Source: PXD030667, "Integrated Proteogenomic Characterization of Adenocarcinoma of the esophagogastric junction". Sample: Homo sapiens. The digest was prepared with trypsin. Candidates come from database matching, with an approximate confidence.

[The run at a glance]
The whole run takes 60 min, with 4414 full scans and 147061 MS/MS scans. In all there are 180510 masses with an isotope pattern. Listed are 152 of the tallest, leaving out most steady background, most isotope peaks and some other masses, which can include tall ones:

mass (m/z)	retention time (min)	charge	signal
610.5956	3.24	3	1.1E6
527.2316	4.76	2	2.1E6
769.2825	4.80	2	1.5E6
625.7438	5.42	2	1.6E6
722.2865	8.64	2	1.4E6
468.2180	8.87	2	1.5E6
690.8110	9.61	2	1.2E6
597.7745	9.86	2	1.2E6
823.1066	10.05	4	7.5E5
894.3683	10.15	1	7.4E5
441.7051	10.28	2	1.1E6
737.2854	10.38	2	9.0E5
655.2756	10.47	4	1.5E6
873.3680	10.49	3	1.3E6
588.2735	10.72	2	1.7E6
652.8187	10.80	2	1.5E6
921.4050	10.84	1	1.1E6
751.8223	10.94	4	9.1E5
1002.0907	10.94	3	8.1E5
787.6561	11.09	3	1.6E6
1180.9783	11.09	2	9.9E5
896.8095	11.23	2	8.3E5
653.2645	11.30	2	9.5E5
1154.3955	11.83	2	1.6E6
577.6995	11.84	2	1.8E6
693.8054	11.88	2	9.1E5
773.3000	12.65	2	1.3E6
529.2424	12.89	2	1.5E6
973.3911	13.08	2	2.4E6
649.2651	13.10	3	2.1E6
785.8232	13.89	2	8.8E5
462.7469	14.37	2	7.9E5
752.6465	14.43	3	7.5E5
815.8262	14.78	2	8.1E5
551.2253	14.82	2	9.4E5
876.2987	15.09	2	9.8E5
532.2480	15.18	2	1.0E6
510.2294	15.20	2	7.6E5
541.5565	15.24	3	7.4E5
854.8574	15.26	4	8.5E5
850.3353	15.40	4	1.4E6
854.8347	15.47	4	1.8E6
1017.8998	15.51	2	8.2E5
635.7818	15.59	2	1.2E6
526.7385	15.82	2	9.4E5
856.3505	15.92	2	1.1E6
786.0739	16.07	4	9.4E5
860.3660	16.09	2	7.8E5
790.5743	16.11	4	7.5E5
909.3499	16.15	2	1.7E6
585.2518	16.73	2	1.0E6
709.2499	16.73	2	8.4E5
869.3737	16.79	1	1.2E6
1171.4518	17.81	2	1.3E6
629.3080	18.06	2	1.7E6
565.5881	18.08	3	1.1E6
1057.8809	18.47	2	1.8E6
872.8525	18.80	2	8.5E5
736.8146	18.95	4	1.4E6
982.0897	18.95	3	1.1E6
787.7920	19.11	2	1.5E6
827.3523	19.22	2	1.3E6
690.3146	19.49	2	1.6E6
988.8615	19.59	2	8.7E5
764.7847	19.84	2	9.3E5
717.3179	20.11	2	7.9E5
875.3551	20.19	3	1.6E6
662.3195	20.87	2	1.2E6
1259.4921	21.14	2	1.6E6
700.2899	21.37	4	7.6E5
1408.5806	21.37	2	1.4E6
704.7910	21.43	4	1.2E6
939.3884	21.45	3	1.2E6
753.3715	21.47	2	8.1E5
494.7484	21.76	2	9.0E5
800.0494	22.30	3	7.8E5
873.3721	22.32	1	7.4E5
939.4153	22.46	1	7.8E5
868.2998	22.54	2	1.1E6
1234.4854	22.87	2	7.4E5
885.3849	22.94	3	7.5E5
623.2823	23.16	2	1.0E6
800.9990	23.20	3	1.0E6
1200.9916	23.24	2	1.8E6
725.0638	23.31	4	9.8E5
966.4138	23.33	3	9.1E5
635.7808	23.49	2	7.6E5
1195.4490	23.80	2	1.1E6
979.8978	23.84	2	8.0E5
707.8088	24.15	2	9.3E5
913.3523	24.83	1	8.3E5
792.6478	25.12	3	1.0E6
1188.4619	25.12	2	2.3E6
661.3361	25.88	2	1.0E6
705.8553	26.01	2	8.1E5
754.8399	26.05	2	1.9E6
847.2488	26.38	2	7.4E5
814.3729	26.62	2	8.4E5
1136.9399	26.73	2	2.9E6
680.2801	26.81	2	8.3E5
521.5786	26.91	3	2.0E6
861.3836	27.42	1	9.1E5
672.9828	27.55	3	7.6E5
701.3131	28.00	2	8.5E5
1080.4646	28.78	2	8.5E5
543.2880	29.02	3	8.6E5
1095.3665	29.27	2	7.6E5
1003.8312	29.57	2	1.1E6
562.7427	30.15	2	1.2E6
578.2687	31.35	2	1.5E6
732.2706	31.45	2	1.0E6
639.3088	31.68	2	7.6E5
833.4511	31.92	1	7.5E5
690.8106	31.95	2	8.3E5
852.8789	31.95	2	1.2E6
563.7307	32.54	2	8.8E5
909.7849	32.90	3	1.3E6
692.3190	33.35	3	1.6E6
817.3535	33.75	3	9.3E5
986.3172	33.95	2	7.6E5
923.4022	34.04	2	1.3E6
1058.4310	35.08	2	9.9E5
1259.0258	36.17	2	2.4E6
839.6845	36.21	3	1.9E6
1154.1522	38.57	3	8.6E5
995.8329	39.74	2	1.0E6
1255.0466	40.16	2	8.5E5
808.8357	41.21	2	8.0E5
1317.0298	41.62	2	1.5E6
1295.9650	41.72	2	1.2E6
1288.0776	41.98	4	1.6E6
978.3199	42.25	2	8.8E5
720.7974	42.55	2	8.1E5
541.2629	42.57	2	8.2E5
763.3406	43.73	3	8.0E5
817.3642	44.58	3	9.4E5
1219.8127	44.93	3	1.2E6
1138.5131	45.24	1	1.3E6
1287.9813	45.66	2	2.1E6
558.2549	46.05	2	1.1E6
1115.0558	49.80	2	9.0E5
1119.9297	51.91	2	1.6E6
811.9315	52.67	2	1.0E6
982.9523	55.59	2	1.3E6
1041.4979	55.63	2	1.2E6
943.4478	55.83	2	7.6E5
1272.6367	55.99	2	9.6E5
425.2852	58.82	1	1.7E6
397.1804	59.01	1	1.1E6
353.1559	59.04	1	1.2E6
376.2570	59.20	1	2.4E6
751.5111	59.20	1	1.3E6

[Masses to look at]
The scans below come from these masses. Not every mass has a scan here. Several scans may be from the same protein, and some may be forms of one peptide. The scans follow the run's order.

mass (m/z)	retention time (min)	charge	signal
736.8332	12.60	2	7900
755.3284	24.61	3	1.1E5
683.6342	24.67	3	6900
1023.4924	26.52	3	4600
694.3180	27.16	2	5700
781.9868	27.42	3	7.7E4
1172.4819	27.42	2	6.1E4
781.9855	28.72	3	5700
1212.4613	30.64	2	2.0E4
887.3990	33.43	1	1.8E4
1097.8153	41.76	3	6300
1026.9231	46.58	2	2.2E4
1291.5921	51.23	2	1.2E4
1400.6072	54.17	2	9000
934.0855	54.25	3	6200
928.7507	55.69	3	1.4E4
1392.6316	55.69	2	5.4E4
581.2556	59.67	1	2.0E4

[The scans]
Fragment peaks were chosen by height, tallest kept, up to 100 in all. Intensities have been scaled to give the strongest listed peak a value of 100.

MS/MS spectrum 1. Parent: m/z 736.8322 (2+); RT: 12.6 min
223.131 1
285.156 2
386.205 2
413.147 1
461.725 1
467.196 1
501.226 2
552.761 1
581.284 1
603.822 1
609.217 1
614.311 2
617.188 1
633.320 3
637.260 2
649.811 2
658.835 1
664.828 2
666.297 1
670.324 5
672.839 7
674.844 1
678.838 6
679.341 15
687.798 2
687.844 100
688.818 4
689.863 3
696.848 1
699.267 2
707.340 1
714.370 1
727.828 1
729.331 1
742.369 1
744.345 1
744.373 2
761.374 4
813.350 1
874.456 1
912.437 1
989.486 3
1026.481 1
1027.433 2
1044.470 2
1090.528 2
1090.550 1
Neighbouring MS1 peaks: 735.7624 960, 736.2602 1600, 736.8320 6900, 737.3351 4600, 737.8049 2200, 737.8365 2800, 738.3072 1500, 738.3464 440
Call: S[+79.9663]SKTDLQGSASPSK
Estimated probability: 0.70
Competing matches: SS[+79.9663]KTDLQGSASPSK, probability 0.20
Protein: Phosphofurin acidic cluster sorting protein 1 (PACS1, Q6VY07)
Peak identities for the first candidate: y7 at 633.320; y8 at 761.374; y9 at 874.456; y10 at 989.486; y11 at 1090.528; y8-NH3 at 744.345; b3-H3PO4 at 285.156; b4-H3PO4 at 386.205; b5-H3PO4 at 501.226; b6-H3PO4 at 614.311; b7-H3PO4 at 742.369; parent-H3PO4²⁺ at 687.844; parent-H2O²⁺ at 727.828

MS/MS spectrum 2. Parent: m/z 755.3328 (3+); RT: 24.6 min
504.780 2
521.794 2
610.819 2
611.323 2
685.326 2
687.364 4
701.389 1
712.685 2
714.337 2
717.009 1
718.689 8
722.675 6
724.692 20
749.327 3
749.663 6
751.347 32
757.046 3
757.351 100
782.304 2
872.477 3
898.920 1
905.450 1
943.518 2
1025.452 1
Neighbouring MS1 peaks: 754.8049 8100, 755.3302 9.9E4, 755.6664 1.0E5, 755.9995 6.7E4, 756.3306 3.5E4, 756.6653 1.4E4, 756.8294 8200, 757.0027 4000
Call: TNSSDSERS[+79.9663]PDLGHSTQIPR
Estimated probability: 0.25
Competing matches: TNSS[+79.9663]DSERSPDLGHSTQIPR, probability 0.10; TNS[+79.9663]SDSERSPDLGHSTQIPR, probability 0.10; TNSSDS[+79.9663]ERSPDLGHSTQIPR, probability 0.05
Protein: Phosphofurin acidic cluster sorting protein 1 (PACS1, Q6VY07), if the peptide is right
Peak identities for the first candidate: y6 at 701.389; y9²⁺ at 504.780; y11²⁺ at 610.819; b14²⁺ at 782.304; y12-H2O²⁺ at 685.326; parent-H3PO4³⁺ at 722.675; parent-H2O³⁺ at 749.327; parent-NH3³⁺ at 749.663; y11²⁺ iso1 at 611.323

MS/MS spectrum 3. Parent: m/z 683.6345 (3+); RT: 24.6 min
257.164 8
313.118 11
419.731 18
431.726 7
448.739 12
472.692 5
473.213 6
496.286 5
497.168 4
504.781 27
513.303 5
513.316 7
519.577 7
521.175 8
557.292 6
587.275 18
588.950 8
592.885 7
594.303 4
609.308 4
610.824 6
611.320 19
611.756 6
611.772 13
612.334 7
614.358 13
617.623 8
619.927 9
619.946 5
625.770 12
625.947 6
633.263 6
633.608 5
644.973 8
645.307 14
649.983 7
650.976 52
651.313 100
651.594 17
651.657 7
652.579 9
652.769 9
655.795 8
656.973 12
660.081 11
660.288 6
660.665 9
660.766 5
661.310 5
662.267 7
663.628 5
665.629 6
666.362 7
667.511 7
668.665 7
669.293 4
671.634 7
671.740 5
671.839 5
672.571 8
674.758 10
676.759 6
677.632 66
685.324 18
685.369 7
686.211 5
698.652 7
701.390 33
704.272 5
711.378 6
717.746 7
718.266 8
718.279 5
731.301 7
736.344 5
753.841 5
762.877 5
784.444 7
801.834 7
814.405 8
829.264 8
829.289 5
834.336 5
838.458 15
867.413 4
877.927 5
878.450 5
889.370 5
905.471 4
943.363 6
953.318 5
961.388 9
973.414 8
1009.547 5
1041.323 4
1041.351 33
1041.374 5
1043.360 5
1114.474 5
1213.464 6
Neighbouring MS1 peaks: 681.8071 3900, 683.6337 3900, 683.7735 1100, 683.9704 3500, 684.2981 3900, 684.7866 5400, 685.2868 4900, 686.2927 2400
Call: SSDSERS[+79.9663]PDLGHSTQIPR
Estimated probability: 0.60
Competing matches: SS[+79.9663]DSERSPDLGHSTQIPR, probability 0.10; SSDS[+79.9663]ERSPDLGHSTQIPR, probability 0.10; S[+79.9663]SDSERSPDLGHSTQIPR, probability 0.05
Protein: Phosphofurin acidic cluster sorting protein 1 (PACS1, Q6VY07)
Peak identities for the first candidate: y4 at 513.316; y4²⁺ at 257.164; y5 at 614.358; y6 at 701.390; y7 at 838.458; y7²⁺ at 419.731; y9²⁺ at 504.781; y11²⁺ at 610.824; y15³⁺ at 587.275; b6 at 662.267; b7 at 829.264; b9 at 1041.351; b9²⁺ at 521.175; b12²⁺ at 674.758; b13²⁺ at 718.279; b16²⁺ at 889.370; y4-NH3 at 496.286; y8-NH3 at 878.450; y12-H2O²⁺ at 685.324; b7-H3PO4 at 731.301; b9-H3PO4 at 943.363; b12-H3PO4²⁺ at 625.770; b13-H3PO4²⁺ at 669.293; parent-H3PO4³⁺ at 650.976; parent-H2O³⁺ at 677.632; parent-H3PO4³⁺ iso1 at 651.313

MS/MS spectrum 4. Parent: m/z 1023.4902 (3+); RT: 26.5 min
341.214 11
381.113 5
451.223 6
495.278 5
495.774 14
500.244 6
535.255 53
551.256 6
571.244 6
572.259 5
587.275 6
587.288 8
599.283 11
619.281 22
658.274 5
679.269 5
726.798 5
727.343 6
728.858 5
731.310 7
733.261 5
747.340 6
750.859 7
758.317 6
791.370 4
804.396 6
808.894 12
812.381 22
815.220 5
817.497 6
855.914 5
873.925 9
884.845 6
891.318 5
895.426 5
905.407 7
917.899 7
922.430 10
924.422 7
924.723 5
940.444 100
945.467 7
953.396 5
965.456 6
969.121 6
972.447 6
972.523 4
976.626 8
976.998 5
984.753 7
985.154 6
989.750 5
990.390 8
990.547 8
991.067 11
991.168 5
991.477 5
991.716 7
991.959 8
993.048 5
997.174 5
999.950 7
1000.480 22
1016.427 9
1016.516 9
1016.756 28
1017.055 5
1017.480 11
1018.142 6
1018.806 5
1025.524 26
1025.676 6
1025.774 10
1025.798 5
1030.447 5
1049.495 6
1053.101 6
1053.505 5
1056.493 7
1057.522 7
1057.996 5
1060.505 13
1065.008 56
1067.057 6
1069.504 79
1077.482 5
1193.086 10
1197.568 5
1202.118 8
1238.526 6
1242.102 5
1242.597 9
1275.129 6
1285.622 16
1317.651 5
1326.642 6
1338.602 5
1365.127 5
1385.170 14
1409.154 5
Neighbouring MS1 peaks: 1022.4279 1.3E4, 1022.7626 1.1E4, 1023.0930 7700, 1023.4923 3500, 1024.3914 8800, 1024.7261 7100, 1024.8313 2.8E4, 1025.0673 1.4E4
Call: GSGVAQSPQQPPPQQQQQQPPQQPT[+79.9663]PPK
Estimated probability: 0.90
Protein: Phosphofurin acidic cluster sorting protein 1 (PACS1, Q6VY07)
Peak identities: y3 at 341.214; y5 at 619.281; y6 at 747.340; y8 at 972.447; y9 at 1069.504; y9²⁺ at 535.255; y10 at 1197.568; y10²⁺ at 599.283; y12²⁺ at 727.343; y13²⁺ at 791.370; y18²⁺ at 1065.008; b6 at 500.244; b7 at 587.275; b9 at 812.381; b10 at 940.444; y18-NH3²⁺ at 1056.493; b10-H2O at 922.430; parent-H2O³⁺ at 1017.480

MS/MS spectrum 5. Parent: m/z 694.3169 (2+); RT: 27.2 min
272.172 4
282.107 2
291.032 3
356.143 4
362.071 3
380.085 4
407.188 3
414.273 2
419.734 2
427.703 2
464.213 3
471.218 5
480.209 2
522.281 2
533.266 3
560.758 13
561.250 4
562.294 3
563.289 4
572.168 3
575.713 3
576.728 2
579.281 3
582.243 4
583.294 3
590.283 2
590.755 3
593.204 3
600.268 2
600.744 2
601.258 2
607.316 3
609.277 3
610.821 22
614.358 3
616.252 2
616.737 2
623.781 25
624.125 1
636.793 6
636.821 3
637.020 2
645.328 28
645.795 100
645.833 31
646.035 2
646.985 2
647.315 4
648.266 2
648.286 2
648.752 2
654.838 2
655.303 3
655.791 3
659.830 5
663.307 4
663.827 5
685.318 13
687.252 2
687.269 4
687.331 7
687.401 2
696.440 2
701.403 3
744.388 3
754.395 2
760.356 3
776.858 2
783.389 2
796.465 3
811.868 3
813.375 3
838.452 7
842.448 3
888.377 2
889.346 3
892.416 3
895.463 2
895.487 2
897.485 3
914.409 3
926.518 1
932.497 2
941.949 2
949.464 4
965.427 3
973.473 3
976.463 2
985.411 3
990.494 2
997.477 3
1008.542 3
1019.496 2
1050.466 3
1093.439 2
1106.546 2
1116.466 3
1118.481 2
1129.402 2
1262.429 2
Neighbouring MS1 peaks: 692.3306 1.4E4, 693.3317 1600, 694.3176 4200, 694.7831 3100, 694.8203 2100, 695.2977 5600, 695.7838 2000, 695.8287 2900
Call: S[+79.9663]PDLGHSTQIPR
Estimated probability: 0.99
Protein: Phosphofurin acidic cluster sorting protein 1 (PACS1, Q6VY07)
Peak identities: y2 at 272.172; y5 at 614.358; y6 at 701.403; y7 at 838.452; y7²⁺ at 419.734; y8 at 895.463; y9 at 1008.542; y10²⁺ at 562.294; y11²⁺ at 610.821; b3 at 380.085; b6 at 687.252; b10 at 1116.466; y10-NH3 at 1106.546; b3-H3PO4 at 282.107; b3-H2O at 362.071; parent-H3PO4²⁺ at 645.328; parent-H2O²⁺ at 685.318; parent-H3PO4²⁺ iso1 at 645.833

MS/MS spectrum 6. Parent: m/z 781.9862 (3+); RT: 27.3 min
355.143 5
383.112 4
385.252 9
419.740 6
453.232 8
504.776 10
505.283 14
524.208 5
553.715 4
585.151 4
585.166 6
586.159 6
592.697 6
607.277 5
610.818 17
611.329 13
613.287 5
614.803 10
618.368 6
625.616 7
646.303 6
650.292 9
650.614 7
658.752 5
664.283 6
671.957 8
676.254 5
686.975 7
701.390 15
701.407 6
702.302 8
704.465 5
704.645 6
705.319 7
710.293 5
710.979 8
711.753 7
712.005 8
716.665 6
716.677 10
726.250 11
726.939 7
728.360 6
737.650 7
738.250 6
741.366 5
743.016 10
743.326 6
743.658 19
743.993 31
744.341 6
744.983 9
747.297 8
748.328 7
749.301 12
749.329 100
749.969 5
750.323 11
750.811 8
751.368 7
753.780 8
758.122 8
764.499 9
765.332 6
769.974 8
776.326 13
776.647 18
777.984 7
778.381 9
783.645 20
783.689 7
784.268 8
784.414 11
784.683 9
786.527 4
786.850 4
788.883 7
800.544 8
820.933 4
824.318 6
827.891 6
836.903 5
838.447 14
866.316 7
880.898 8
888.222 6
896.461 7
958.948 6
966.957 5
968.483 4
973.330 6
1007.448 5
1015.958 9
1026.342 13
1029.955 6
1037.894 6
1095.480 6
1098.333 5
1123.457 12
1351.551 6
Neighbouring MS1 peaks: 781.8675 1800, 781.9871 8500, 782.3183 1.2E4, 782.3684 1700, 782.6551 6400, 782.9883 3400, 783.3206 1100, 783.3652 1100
Call: TNSS[+79.9663]DSERS[+79.9663]PDLGHSTQIPR
Estimated probability: 0.35
Competing matches: TNS[+79.9663]SDSERS[+79.9663]PDLGHSTQIPR, probability 0.20; T[+79.9663]NSSDSERS[+79.9663]PDLGHSTQIPR, probability 0.15; TNSSDS[+79.9663]ERS[+79.9663]PDLGHSTQIPR, probability 0.05
Protein: Phosphofurin acidic cluster sorting protein 1 (PACS1, Q6VY07), if the peptide is right
Peak identities for the first candidate: y3 at 385.252; y6 at 701.390; y7 at 838.447; y9²⁺ at 504.776; y11²⁺ at 610.818; y18³⁺ at 710.293; b5 at 585.151; y14-H2O²⁺ at 827.891; b9-H3PO4 at 1026.342; b12-H3PO4²⁺ at 676.254; parent-H3PO4³⁺ at 749.329; internal-PDLGHS at 607.277

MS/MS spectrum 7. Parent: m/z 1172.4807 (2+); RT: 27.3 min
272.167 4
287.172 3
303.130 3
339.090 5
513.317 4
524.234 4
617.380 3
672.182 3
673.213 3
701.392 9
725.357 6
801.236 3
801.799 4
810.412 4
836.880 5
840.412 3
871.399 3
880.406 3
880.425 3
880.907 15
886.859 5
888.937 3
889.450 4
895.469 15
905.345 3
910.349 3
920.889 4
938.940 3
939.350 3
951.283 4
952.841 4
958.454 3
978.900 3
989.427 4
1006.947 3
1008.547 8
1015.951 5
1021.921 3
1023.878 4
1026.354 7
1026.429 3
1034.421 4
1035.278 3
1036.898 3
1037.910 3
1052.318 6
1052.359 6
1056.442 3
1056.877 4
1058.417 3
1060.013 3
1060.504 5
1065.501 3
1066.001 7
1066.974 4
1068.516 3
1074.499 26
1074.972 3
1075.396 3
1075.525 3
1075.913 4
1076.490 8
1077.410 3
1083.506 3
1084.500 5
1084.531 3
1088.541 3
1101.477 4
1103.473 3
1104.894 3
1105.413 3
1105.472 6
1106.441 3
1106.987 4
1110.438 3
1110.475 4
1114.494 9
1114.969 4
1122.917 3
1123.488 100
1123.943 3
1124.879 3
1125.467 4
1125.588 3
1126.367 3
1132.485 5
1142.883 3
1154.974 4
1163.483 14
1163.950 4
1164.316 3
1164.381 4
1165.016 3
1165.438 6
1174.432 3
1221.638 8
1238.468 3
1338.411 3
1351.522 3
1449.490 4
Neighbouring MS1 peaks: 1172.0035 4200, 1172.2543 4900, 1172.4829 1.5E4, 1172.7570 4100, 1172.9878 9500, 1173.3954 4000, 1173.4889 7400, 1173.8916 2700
Relative to scan 5, the neutral mass is about 956.33 Da heavier. Shared peaks include scan 5's y2, y6, y8 and y9.
Call: TNSS[+79.9663]DSERS[+79.9663]PDLGHSTQIPR
Estimated probability: 0.85
Competing matches: TNSSDS[+79.9663]ERS[+79.9663]PDLGHSTQIPR, probability 0.10
Protein: Phosphofurin acidic cluster sorting protein 1 (PACS1, Q6VY07)
Peak identities for the first candidate: y2 at 272.167; y4 at 513.317; y6 at 701.392; y8 at 895.469; y9 at 1008.547; y14²⁺ at 836.880; y15²⁺ at 880.406; b3 at 303.130; b6 at 672.182; b7 at 801.236; b12 at 1449.490; b18²⁺ at 1036.898; y15-H2O²⁺ at 871.399; y16-H3PO4²⁺ at 888.937; y18-H3PO4²⁺ at 1015.951; y18-NH3²⁺ at 1056.442; b9-H3PO4 at 1026.354; b12-H3PO4 at 1351.522; parent-H3PO4²⁺ at 1123.488; parent-H2O²⁺ at 1163.483; parent-NH3²⁺ at 1163.950

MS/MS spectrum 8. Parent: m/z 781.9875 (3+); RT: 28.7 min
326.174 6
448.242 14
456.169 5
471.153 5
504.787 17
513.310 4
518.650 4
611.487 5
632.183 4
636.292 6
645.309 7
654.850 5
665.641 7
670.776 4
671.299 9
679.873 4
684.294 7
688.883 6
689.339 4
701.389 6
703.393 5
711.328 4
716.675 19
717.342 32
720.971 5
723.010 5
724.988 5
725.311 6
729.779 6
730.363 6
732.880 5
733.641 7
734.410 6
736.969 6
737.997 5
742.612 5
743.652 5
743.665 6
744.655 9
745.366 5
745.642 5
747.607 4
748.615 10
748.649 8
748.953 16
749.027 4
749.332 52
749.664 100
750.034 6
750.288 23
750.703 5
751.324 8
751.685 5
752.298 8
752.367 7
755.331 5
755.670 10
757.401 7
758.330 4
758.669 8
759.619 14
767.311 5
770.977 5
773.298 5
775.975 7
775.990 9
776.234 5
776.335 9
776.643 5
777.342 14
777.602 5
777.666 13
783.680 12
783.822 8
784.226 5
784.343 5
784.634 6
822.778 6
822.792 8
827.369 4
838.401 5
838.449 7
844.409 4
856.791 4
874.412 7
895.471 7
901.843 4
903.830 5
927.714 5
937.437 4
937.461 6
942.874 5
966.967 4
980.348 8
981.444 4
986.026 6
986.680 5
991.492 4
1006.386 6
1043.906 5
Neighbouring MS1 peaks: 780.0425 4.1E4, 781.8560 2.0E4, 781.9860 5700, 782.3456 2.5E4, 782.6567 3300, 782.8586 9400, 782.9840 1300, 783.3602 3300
Call: TNS[+79.9663]SDSERS[+79.9663]PDLGHSTQIPR
Estimated probability: 0.20
Competing matches: TNSS[+79.9663]DSERS[+79.9663]PDLGHSTQIPR, probability 0.15; T[+79.9663]NSSDSERS[+79.9663]PDLGHSTQIPR, probability 0.15; TNSSDS[+79.9663]ERS[+79.9663]PDLGHSTQIPR, probability 0.10
Protein: Phosphofurin acidic cluster sorting protein 1 (PACS1, Q6VY07), if the peptide is right
Peak identities for the first candidate: y4 at 513.310; y6 at 701.389; y7 at 838.449; y8 at 895.471; y8²⁺ at 448.242; y9²⁺ at 504.787; y17²⁺ at 981.444; b17²⁺ at 980.348; b14-H3PO4²⁺ at 773.298; b15-H2O²⁺ at 856.791; parent-H3PO4³⁺ at 749.332; parent-H2O³⁺ at 775.990; parent-H3PO4³⁺ iso1 at 749.664

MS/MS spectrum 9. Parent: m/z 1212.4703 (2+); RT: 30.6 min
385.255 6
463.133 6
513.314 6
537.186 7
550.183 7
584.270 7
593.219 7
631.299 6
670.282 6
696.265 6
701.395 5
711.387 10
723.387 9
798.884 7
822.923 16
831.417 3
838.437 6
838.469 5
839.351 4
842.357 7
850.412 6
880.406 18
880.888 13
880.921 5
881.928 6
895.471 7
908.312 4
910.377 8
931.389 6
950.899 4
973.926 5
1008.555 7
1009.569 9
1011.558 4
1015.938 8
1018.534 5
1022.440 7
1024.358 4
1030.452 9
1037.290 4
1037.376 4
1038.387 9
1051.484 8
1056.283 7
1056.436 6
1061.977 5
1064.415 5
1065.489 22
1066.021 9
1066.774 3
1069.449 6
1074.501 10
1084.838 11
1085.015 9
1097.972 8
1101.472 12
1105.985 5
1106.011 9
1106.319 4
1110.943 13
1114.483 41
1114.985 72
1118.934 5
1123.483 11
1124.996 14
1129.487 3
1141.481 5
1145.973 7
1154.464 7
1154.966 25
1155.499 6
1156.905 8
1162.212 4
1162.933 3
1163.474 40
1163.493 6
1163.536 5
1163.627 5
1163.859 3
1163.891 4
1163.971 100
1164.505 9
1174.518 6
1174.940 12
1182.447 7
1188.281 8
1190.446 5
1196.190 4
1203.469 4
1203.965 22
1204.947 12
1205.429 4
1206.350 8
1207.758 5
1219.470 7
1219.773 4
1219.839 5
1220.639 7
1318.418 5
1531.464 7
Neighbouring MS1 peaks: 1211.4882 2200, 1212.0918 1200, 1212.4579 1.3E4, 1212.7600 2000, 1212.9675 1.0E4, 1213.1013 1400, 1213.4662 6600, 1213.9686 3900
Call: T[+79.9663]NS[+79.9663]SDSERS[+79.9663]PDLGHSTQIPR
Estimated probability: 0.35
Competing matches: T[+79.9663]NSS[+79.9663]DSERS[+79.9663]PDLGHSTQIPR, probability 0.35; TNS[+79.9663]S[+79.9663]DSERS[+79.9663]PDLGHSTQIPR, probability 0.25
Protein: Phosphofurin acidic cluster sorting protein 1 (PACS1, Q6VY07)
Peak identities for the first candidate: y3 at 385.255; y4 at 513.314; y6 at 701.395; y8 at 895.471; y9 at 1008.555; y11 at 1220.639; y15²⁺ at 880.406; b8 at 1037.290; y13-H3PO4²⁺ at 723.387; y15-H3PO4²⁺ at 831.417; y18-H3PO4²⁺ at 1015.938; b9-H3PO4 at 1106.319; parent-H3PO4²⁺ at 1163.474; parent-H2O²⁺ at 1203.469

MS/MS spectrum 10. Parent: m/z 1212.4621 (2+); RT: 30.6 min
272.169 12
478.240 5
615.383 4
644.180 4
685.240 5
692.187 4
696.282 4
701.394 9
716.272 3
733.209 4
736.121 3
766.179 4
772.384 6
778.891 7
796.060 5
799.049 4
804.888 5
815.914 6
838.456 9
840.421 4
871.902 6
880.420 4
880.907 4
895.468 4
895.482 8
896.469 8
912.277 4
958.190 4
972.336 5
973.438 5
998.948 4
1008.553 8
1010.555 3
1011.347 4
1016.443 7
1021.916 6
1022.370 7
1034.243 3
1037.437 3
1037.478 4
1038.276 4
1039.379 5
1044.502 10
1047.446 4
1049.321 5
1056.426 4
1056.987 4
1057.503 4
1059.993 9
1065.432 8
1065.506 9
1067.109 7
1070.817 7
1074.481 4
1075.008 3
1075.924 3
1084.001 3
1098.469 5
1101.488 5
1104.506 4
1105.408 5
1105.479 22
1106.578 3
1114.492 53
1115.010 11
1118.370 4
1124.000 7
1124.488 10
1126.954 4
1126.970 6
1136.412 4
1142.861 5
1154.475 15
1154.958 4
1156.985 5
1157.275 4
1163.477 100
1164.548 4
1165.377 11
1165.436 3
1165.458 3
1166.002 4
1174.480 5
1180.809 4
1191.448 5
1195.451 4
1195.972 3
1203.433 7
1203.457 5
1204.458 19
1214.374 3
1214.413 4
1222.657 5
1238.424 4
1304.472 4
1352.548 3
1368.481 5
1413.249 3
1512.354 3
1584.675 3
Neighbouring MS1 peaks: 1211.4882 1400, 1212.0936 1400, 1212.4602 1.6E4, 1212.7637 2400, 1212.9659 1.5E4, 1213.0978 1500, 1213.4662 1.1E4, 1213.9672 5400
Call: T[+79.9663]NS[+79.9663]S[+79.9663]DSERSPDLGHSTQIPR
Estimated probability: 0.20
Competing matches: T[+79.9663]NSS[+79.9663]DSERS[+79.9663]PDLGHSTQIPR, probability 0.20; T[+79.9663]NS[+79.9663]SDSERS[+79.9663]PDLGHSTQIPR, probability 0.10; T[+79.9663]NSSDS[+79.9663]ERS[+79.9663]PDLGHSTQIPR, probability 0.05
Protein: Phosphofurin acidic cluster sorting protein 1 (PACS1, Q6VY07), if the peptide is right
Peak identities for the first candidate: y2 at 272.169; y6 at 701.394; y7 at 838.456; y8 at 895.468; y9 at 1008.553; y15²⁺ at 840.421; y18-NH3²⁺ at 1056.426; parent-H3PO4²⁺ at 1163.477; parent-H2O²⁺ at 1203.457

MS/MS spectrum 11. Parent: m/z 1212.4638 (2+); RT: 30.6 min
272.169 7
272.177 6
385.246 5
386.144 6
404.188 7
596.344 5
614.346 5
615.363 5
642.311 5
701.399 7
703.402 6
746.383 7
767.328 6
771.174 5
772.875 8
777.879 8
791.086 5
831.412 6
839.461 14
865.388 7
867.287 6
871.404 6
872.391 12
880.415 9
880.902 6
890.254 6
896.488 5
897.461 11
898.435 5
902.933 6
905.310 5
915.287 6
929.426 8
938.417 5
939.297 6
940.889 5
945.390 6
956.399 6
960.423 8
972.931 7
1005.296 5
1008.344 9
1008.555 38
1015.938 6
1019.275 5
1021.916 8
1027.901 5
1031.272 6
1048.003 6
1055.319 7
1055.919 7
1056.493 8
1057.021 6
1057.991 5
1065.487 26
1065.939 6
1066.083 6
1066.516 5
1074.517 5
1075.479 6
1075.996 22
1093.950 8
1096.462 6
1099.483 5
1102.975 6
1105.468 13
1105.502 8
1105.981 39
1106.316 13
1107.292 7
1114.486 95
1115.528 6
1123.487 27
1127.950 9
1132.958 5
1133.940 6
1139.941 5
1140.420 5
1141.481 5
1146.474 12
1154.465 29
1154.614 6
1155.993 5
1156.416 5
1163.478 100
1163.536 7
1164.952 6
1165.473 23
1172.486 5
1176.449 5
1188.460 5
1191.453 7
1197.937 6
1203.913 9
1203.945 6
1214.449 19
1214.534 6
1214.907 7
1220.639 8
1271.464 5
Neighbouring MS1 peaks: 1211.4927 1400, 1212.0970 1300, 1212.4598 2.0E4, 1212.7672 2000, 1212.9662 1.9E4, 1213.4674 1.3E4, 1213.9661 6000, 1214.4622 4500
Call: T[+79.9663]NSS[+79.9663]DSERS[+79.9663]PDLGHSTQIPR
Estimated probability: 0.20
Competing matches: T[+79.9663]NS[+79.9663]SDSERS[+79.9663]PDLGHSTQIPR, probability 0.15; T[+79.9663]NSSDS[+79.9663]ERS[+79.9663]PDLGHSTQIPR, probability 0.10; TNS[+79.9663]S[+79.9663]DSERS[+79.9663]PDLGHSTQIPR, probability 0.10
Protein: Phosphofurin acidic cluster sorting protein 1 (PACS1, Q6VY07), if the peptide is right
Peak identities for the first candidate: y2 at 272.169; y6 at 701.399; y9 at 1008.555; y11 at 1220.639; y15²⁺ at 880.415; y5-H2O at 596.344; y15-H3PO4²⁺ at 831.412; y15-H2O²⁺ at 871.404; y16-NH3²⁺ at 929.426; y18-H3PO4²⁺ at 1015.938; y18-H2O²⁺ at 1055.919; b8-H2O at 1019.275; b9-H3PO4 at 1106.316; b18-H3PO4²⁺ at 1027.901; parent-H3PO4²⁺ at 1163.478; parent-NH3²⁺ at 1203.945

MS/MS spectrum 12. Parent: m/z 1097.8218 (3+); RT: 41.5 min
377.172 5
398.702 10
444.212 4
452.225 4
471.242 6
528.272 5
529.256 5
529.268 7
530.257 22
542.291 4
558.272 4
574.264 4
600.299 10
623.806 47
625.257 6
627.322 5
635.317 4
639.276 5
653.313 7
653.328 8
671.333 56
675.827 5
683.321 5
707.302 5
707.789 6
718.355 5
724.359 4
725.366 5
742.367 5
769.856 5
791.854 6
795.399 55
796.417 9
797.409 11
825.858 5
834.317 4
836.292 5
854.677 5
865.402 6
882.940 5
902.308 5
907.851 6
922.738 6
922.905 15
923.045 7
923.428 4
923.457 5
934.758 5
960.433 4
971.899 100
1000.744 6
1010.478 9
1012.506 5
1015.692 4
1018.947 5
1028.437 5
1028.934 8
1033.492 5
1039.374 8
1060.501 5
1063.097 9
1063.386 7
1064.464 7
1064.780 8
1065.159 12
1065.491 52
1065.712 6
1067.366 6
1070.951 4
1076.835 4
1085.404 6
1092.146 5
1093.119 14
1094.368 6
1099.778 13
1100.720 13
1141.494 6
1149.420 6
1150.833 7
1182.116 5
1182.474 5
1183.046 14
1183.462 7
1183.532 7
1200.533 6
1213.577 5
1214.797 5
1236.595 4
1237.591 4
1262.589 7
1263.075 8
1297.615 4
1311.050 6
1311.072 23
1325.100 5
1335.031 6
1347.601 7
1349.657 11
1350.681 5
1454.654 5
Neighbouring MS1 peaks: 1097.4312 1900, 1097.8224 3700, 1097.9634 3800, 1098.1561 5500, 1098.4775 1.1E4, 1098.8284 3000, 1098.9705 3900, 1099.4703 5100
Call: VAESAAAAPQGGPELPPS[+79.9663]PAS[+79.9663]PPEQPPAPEER
Estimated probability: 0.90
Protein: PWWP domain-containing protein 2A (PWWP2A, Q96N64)
Peak identities: y4 at 530.257; y7 at 795.399; y8 at 923.457; y11²⁺ at 623.806; y12²⁺ at 707.302; y17²⁺ at 971.899; y18²⁺ at 1028.437; y20²⁺ at 1141.494; y24²⁺ at 1311.072; b6 at 529.256; b7 at 600.299; b8 at 671.333; b12 at 1010.478; b14 at 1236.595; b15 at 1349.657; y14-H3PO4²⁺ at 742.367; y15-H3PO4²⁺ at 825.858; y17-H3PO4²⁺ at 922.905; y23-H3PO4²⁺ at 1213.577; y25-H3PO4²⁺ at 1297.615; b8-H2O at 653.328; parent-H3PO4³⁺ at 1065.159; parent-NH3³⁺ at 1092.146; y18²⁺ iso1 at 1028.934; b14 iso1 at 1237.591

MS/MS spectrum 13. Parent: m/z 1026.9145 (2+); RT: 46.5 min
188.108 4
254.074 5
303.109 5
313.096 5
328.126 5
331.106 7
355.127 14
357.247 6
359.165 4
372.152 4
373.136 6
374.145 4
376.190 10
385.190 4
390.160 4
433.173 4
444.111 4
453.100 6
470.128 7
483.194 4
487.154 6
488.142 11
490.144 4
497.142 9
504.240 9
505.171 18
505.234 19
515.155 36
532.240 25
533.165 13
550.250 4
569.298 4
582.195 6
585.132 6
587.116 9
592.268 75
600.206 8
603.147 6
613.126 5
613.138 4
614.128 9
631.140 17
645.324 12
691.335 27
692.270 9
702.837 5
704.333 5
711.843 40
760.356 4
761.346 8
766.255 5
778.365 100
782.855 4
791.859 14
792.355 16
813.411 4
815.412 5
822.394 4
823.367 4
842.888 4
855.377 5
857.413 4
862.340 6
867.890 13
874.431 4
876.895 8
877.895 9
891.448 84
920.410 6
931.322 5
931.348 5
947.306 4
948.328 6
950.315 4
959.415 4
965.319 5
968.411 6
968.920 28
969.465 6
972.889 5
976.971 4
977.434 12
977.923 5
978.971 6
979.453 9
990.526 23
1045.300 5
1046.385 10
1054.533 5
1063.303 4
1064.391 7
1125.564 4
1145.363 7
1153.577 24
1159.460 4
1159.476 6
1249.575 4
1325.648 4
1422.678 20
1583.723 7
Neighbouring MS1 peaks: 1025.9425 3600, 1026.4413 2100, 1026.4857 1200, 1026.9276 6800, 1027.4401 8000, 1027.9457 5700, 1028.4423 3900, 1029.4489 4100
Call: DSS[+79.9663]TC[+57.0215]PGDYVLSVSENSR
Estimated probability: 0.50
Competing matches: DSST[+79.9663]C[+57.0215]PGDYVLSVSENSR, probability 0.30; DS[+79.9663]STC[+57.0215]PGDYVLSVSENSR, probability 0.15
Protein: Crk-like protein (CRKL, P46109)
Peak identities for the first candidate: y3 at 376.190; y4 at 505.234; y5 at 592.268; y6 at 691.335; y7 at 778.365; y8 at 891.448; y10 at 1153.577; y13 at 1422.678; y13²⁺ at 711.843; y14²⁺ at 791.859; b5 at 631.140; b9 at 1063.303; y3-NH3 at 359.165; y7-H2O at 760.356; y13-H2O²⁺ at 702.837; y14-H2O²⁺ at 782.855; y16-H3PO4²⁺ at 876.895; y17-H3PO4²⁺ at 920.410; b4-H3PO4 at 373.136; b4-H2O at 453.100; b5-H3PO4 at 533.165; b9-H3PO4 at 965.319; b9-H2O at 1045.300; b10-H3PO4 at 1064.391; a5 at 603.147; parent-H3PO4²⁺ at 977.923; internal-PGDY at 433.173; internal-PGDYV at 532.240; internal-PGDYVL at 645.324; y14²⁺ iso1 at 792.355

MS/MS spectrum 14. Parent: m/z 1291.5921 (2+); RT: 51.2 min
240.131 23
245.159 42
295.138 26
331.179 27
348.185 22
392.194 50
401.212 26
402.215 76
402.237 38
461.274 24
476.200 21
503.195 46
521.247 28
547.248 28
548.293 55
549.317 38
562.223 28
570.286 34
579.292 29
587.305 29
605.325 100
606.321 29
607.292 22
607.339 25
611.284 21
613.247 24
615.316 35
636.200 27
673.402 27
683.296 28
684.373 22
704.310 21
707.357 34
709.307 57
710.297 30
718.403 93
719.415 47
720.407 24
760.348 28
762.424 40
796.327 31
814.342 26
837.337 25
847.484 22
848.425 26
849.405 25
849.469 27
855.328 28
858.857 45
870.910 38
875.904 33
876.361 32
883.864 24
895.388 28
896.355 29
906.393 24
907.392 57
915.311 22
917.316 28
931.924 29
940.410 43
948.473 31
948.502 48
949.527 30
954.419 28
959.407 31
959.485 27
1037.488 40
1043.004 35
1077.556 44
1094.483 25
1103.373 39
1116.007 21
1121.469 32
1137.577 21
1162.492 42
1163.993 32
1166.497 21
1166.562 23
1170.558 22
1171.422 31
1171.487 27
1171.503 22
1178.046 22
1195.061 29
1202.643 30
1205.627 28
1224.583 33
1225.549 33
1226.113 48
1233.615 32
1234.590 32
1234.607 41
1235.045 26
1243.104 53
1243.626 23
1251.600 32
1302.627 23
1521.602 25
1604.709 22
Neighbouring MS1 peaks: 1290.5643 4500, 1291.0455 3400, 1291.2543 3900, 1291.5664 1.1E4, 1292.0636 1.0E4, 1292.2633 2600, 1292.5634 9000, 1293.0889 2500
Call: LKPFFEGMSQS[+79.9663]SSQTEIGSLNSK
Estimated probability: 0.40
Competing matches: LKPFFEGMSQSS[+79.9663]SQTEIGSLNSK, probability 0.30; LKPFFEGMSQSSS[+79.9663]QTEIGSLNSK, probability 0.15; LKPFFEGMS[+79.9663]QSSSQTEIGSLNSK, probability 0.10
Protein: Phosphofurin acidic cluster sorting protein 1 (PACS1, Q6VY07)
Peak identities for the first candidate: y3 at 348.185; y4 at 461.274; y5 at 548.293; y6 at 605.325; y7 at 718.403; y9 at 948.502; y13²⁺ at 709.307; y22²⁺ at 1235.045; b6 at 762.424; b9 at 1037.488; b12²⁺ at 710.297; y6-H2O at 587.305; y12-NH3 at 1233.615; y21-NH3²⁺ at 1162.492; b11-H3PO4 at 1234.590; b21-NH3²⁺ at 1166.497

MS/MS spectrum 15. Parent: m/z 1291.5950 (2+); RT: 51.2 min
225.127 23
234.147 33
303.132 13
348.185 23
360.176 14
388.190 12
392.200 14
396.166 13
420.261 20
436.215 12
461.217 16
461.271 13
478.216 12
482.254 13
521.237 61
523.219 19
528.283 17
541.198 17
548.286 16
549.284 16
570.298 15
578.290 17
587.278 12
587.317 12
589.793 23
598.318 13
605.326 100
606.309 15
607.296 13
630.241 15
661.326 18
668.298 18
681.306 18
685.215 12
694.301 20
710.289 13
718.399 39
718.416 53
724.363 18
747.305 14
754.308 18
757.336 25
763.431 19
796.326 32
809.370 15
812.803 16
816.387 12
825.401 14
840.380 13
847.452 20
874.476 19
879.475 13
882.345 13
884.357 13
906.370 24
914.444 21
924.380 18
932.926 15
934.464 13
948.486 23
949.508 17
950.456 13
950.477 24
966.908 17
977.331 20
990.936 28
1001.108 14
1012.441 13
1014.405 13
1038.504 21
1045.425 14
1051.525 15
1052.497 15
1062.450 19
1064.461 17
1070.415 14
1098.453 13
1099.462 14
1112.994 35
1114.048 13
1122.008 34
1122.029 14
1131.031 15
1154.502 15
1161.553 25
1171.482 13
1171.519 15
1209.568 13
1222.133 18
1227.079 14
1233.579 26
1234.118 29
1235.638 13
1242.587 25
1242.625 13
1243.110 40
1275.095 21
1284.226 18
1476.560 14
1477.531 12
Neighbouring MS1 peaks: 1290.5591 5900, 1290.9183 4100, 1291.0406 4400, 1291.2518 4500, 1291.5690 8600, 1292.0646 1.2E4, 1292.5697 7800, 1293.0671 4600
Call: LKPFFEGMS[+79.9663]QSSSQTEIGSLNSK
Estimated probability: 0.25
Competing matches: LKPFFEGMSQSS[+79.9663]SQTEIGSLNSK, probability 0.25; LKPFFEGMSQS[+79.9663]SSQTEIGSLNSK, probability 0.25; LKPFFEGMSQSSS[+79.9663]QTEIGSLNSK, probability 0.15
Protein: Phosphofurin acidic cluster sorting protein 1 (PACS1, Q6VY07)
Peak identities for the first candidate: y2 at 234.147; y3 at 348.185; y4 at 461.271; y6 at 605.326; y7 at 718.416; y8 at 847.452; y9 at 948.486; b8 at 950.477; y6-H2O at 587.317; y12-NH3 at 1233.579; y14-H2O²⁺ at 724.363; y18-NH3²⁺ at 966.908; y21-H3PO4²⁺ at 1122.008; b9-H2O at 1099.462; b12-H3PO4²⁺ at 661.326; b16-NH3²⁺ at 924.380; parent-H3PO4²⁺ at 1242.625; internal-QSS at 303.132; internal-PFFE at 521.237

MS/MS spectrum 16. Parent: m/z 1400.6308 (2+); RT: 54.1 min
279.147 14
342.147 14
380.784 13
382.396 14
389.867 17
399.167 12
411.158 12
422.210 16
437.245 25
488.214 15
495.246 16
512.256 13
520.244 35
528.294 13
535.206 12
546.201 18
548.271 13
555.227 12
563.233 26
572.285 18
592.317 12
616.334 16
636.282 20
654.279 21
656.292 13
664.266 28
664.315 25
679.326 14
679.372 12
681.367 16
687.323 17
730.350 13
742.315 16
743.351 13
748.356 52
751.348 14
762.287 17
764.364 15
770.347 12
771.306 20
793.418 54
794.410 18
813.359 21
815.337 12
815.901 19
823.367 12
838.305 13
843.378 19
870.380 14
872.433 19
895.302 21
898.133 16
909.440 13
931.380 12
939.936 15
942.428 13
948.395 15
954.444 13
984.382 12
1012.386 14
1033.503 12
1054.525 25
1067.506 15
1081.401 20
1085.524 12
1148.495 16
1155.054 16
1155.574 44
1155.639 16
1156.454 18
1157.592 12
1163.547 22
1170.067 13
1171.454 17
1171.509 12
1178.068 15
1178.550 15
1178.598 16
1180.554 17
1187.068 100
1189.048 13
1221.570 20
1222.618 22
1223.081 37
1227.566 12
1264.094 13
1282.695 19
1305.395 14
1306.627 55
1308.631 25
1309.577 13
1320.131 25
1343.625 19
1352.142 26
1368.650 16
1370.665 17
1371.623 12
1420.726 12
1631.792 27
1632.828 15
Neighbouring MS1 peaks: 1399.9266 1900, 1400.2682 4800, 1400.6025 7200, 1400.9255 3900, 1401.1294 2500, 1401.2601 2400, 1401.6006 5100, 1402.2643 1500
Call: YPS[+79.9663]PPM[+15.9949]GSVSAPNLPTAEDNLEYVR
Estimated probability: 0.75
Competing matches: YPSPPM[+15.9949]GS[+79.9663]VSAPNLPTAEDNLEYVR, probability 0.10
Protein: Crk-like protein (CRKL, P46109)
Peak identities for the first candidate: y3 at 437.245; y5 at 679.372; y6 at 793.418; y11 at 1306.627; y14²⁺ at 815.901; y22²⁺ at 1187.068; b9 at 1012.386; y22-H2O²⁺ at 1178.068; y22-NH3²⁺ at 1178.550; y23-H3PO4²⁺ at 1221.570; b7-CH4SO at 762.287; b8-H3PO4 at 815.337; b8-H2O at 895.302; b10-H2O at 1081.401; a9 at 984.382; internal-PPM[+15.9949] at 342.147; internal-PPM[+15.9949]G at 399.167; internal-PM[+15.9949]GSV at 488.214

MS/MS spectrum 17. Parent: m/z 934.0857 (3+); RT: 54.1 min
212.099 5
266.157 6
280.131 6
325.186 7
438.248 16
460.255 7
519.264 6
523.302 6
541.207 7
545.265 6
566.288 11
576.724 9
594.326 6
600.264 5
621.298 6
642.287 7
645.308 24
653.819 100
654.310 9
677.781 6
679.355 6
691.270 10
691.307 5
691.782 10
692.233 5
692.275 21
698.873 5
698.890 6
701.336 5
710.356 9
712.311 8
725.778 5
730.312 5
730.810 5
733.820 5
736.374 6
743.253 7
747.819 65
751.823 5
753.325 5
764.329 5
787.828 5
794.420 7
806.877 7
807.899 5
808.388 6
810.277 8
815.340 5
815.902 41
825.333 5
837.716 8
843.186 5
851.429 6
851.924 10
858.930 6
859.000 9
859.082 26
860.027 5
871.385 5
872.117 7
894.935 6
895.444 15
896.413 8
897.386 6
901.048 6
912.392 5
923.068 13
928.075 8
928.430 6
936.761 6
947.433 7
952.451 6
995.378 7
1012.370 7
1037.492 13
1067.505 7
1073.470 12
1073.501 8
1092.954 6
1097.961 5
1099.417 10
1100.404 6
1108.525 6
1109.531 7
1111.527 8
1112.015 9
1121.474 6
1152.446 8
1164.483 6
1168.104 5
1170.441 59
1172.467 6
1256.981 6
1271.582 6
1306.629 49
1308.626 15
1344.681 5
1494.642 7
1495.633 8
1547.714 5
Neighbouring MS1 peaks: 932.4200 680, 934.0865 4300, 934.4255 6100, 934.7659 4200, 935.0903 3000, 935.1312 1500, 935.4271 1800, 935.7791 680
Call: Y[+79.9663]PSPPM[+15.9949]GSVSAPNLPTAEDNLEYVR
Estimated probability: 0.70
Competing matches: YPS[+79.9663]PPM[+15.9949]GSVSAPNLPTAEDNLEYVR, probability 0.15
Protein: Crk-like protein (CRKL, P46109)
Peak identities for the first candidate: y4 at 566.288; y8 at 1037.492; y9 at 1108.525; y11 at 1306.629; y11²⁺ at 653.819; y12²⁺ at 710.356; y14²⁺ at 815.902; y15²⁺ at 851.429; y16²⁺ at 894.935; b9 at 1012.370; b10 at 1099.417; b11 at 1170.441; b14 at 1494.642; y11-NH3²⁺ at 645.308; b11-H2O at 1152.446; parent-H2O³⁺ at 928.075; parent-NH3³⁺ at 928.430; internal-PNL at 325.186; internal-PNLPTA at 594.326; y15²⁺ iso1 at 851.924; y9 iso1 at 1109.531; b14 iso1 at 1495.633

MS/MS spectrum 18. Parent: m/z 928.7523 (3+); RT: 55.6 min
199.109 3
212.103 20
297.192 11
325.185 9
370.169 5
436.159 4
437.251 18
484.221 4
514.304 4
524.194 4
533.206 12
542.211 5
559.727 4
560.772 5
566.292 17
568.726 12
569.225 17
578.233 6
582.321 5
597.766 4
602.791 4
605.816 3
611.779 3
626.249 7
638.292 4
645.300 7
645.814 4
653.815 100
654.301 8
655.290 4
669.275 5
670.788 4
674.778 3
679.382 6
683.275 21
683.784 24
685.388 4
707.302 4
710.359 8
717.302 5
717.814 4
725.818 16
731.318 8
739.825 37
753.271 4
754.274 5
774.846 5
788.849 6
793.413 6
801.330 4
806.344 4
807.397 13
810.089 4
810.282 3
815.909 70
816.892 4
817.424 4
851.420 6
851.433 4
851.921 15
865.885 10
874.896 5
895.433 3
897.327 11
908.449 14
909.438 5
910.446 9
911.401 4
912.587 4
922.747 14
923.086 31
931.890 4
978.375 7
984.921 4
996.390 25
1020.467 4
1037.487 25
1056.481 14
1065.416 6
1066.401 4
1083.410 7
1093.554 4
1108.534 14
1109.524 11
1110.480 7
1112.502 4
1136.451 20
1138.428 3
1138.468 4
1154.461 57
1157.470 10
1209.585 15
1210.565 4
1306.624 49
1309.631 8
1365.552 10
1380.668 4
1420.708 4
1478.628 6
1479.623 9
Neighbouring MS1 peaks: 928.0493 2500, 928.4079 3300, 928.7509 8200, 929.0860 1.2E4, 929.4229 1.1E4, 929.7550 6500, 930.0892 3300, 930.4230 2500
Call: Y[+79.9663]PSPPMGSVSAPNLPTAEDNLEYVR
Estimated probability: 0.98
Protein: Crk-like protein (CRKL, P46109)
Peak identities: y3 at 437.251; y4 at 566.292; y5 at 679.382; y6 at 793.413; y7 at 908.449; y8 at 1037.487; y9 at 1108.534; y10 at 1209.585; y11 at 1306.624; y11²⁺ at 653.815; y12²⁺ at 710.359; y14²⁺ at 815.909; y15²⁺ at 851.420; b6 at 753.271; b7 at 810.282; b8 at 897.327; b9 at 996.390; b10 at 1083.410; b11 at 1154.461; b13 at 1365.552; b14 at 1478.628; y8-NH3 at 1020.467; y11-NH3²⁺ at 645.300; y14-NH3²⁺ at 807.397; b9-H2O at 978.375; b10-H2O at 1065.416; b11-H2O at 1136.451; parent-H2O³⁺ at 922.747; parent-NH3³⁺ at 923.086; internal-PT at 199.109; internal-PN at 212.103; internal-PNL at 325.185; b14 iso1 at 1479.623

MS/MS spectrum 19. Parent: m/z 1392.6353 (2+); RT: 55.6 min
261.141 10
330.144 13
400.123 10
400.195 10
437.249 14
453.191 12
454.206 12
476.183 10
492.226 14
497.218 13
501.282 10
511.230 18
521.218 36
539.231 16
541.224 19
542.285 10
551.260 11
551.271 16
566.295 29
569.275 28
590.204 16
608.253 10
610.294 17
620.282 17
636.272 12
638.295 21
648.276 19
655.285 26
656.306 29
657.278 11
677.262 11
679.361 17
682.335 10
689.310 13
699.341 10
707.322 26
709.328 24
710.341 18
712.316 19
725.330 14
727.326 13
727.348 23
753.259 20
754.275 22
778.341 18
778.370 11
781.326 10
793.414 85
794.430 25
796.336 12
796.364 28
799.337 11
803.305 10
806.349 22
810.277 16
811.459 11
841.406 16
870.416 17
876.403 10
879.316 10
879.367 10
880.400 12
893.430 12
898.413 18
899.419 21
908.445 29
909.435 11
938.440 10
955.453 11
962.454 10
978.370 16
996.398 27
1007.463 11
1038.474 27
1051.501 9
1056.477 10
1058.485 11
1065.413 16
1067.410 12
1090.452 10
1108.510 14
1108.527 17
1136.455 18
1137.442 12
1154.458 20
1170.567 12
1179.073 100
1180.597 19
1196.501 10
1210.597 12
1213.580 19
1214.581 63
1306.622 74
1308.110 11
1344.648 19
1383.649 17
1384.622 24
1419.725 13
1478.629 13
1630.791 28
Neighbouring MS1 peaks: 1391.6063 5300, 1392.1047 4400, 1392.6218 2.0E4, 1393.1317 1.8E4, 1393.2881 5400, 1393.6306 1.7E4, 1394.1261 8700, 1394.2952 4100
The same neutral mass as scan 18, at another charge and at about the same time. A modification may sit on another residue here, which would move the fragments between the two sites. The peaks in common include scan 18's b11, b14, y3, y4, y6, y7, y9 and y11.
Call: YPS[+79.9663]PPMGSVSAPNLPTAEDNLEYVR
Estimated probability: 0.99
Protein: Crk-like protein (CRKL, P46109)
Peak identities: y3 at 437.249; y4 at 566.295; y6 at 793.414; y7 at 908.445; y9 at 1108.527; y11 at 1306.622; y12 at 1419.725; y14 at 1630.791; y22²⁺ at 1179.073; b6 at 753.259; b7 at 810.277; b9 at 996.398; b11 at 1154.458; b14 at 1478.629; y22-NH3²⁺ at 1170.567; y23-H3PO4²⁺ at 1213.580; b3-H3PO4 at 330.144; b6-H3PO4 at 655.285; b7-H3PO4 at 712.316; b8-H3PO4 at 799.337; b8-H2O at 879.316; b9-H3PO4 at 898.413; b9-H2O at 978.370; b10-H2O at 1065.413; b11-H3PO4 at 1056.477; b11-H2O at 1136.455; a3 at 400.123; parent-H2O²⁺ at 1383.649; internal-PPMGSV at 569.275; internal-PS[+79.9663]PPM at 590.204

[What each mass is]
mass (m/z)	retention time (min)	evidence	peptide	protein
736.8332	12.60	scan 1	S[+79.9663]SKTDLQGSASPSK (site uncertain)	PACS1
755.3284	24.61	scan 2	TNSSDSERS[+79.9663]PDLGHSTQIPR (only a guess)	PACS1, if the peptide is right
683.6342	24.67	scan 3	SSDSERS[+79.9663]PDLGHSTQIPR (site uncertain)	PACS1
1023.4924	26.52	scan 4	GSGVAQSPQQPPPQQQQQQPPQQPT[+79.9663]PPK	PACS1
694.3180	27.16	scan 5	S[+79.9663]PDLGHSTQIPR	PACS1
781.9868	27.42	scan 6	TNSS[+79.9663]DSERS[+79.9663]PDLGHSTQIPR (only a guess)	PACS1, if the peptide is right
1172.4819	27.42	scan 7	TNSS[+79.9663]DSERS[+79.9663]PDLGHSTQIPR (site uncertain)	PACS1
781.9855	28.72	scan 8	TNS[+79.9663]SDSERS[+79.9663]PDLGHSTQIPR (only a guess)	PACS1, if the peptide is right
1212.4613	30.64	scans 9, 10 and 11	T[+79.9663]NS[+79.9663]SDSERS[+79.9663]PDLGHSTQIPR (site uncertain)	PACS1
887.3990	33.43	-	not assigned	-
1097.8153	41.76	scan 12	VAESAAAAPQGGPELPPS[+79.9663]PAS[+79.9663]PPEQPPAPEER	PWWP2A
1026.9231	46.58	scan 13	DSS[+79.9663]TC[+57.0215]PGDYVLSVSENSR (site uncertain)	CRKL
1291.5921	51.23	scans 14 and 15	LKPFFEGMSQS[+79.9663]SSQTEIGSLNSK (site uncertain)	PACS1
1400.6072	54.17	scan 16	YPS[+79.9663]PPM[+15.9949]GSVSAPNLPTAEDNLEYVR (site uncertain)	CRKL
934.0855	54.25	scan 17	Y[+79.9663]PSPPM[+15.9949]GSVSAPNLPTAEDNLEYVR (site uncertain)	CRKL
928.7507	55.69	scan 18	Y[+79.9663]PSPPMGSVSAPNLPTAEDNLEYVR	CRKL
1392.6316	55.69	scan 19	YPS[+79.9663]PPMGSVSAPNLPTAEDNLEYVR	CRKL
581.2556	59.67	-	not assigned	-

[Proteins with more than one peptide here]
- Scans 1, 3, 4, 5, 7, 9, 14 and 15: 6 peptides of Phosphofurin acidic cluster sorting protein 1 (PACS1, Q6VY07). These scans cover residues 22-49, 399-421, 485-498 and 526-545 of its 963 residues. Scans 2, 6, 8, 10 and 11 may belong here too.
- Scans 13, 16, 17, 18 and 19: 2 peptides of Crk-like protein (CRKL, P46109). These scans cover residues 40-57 and 105-129 of its 303 residues.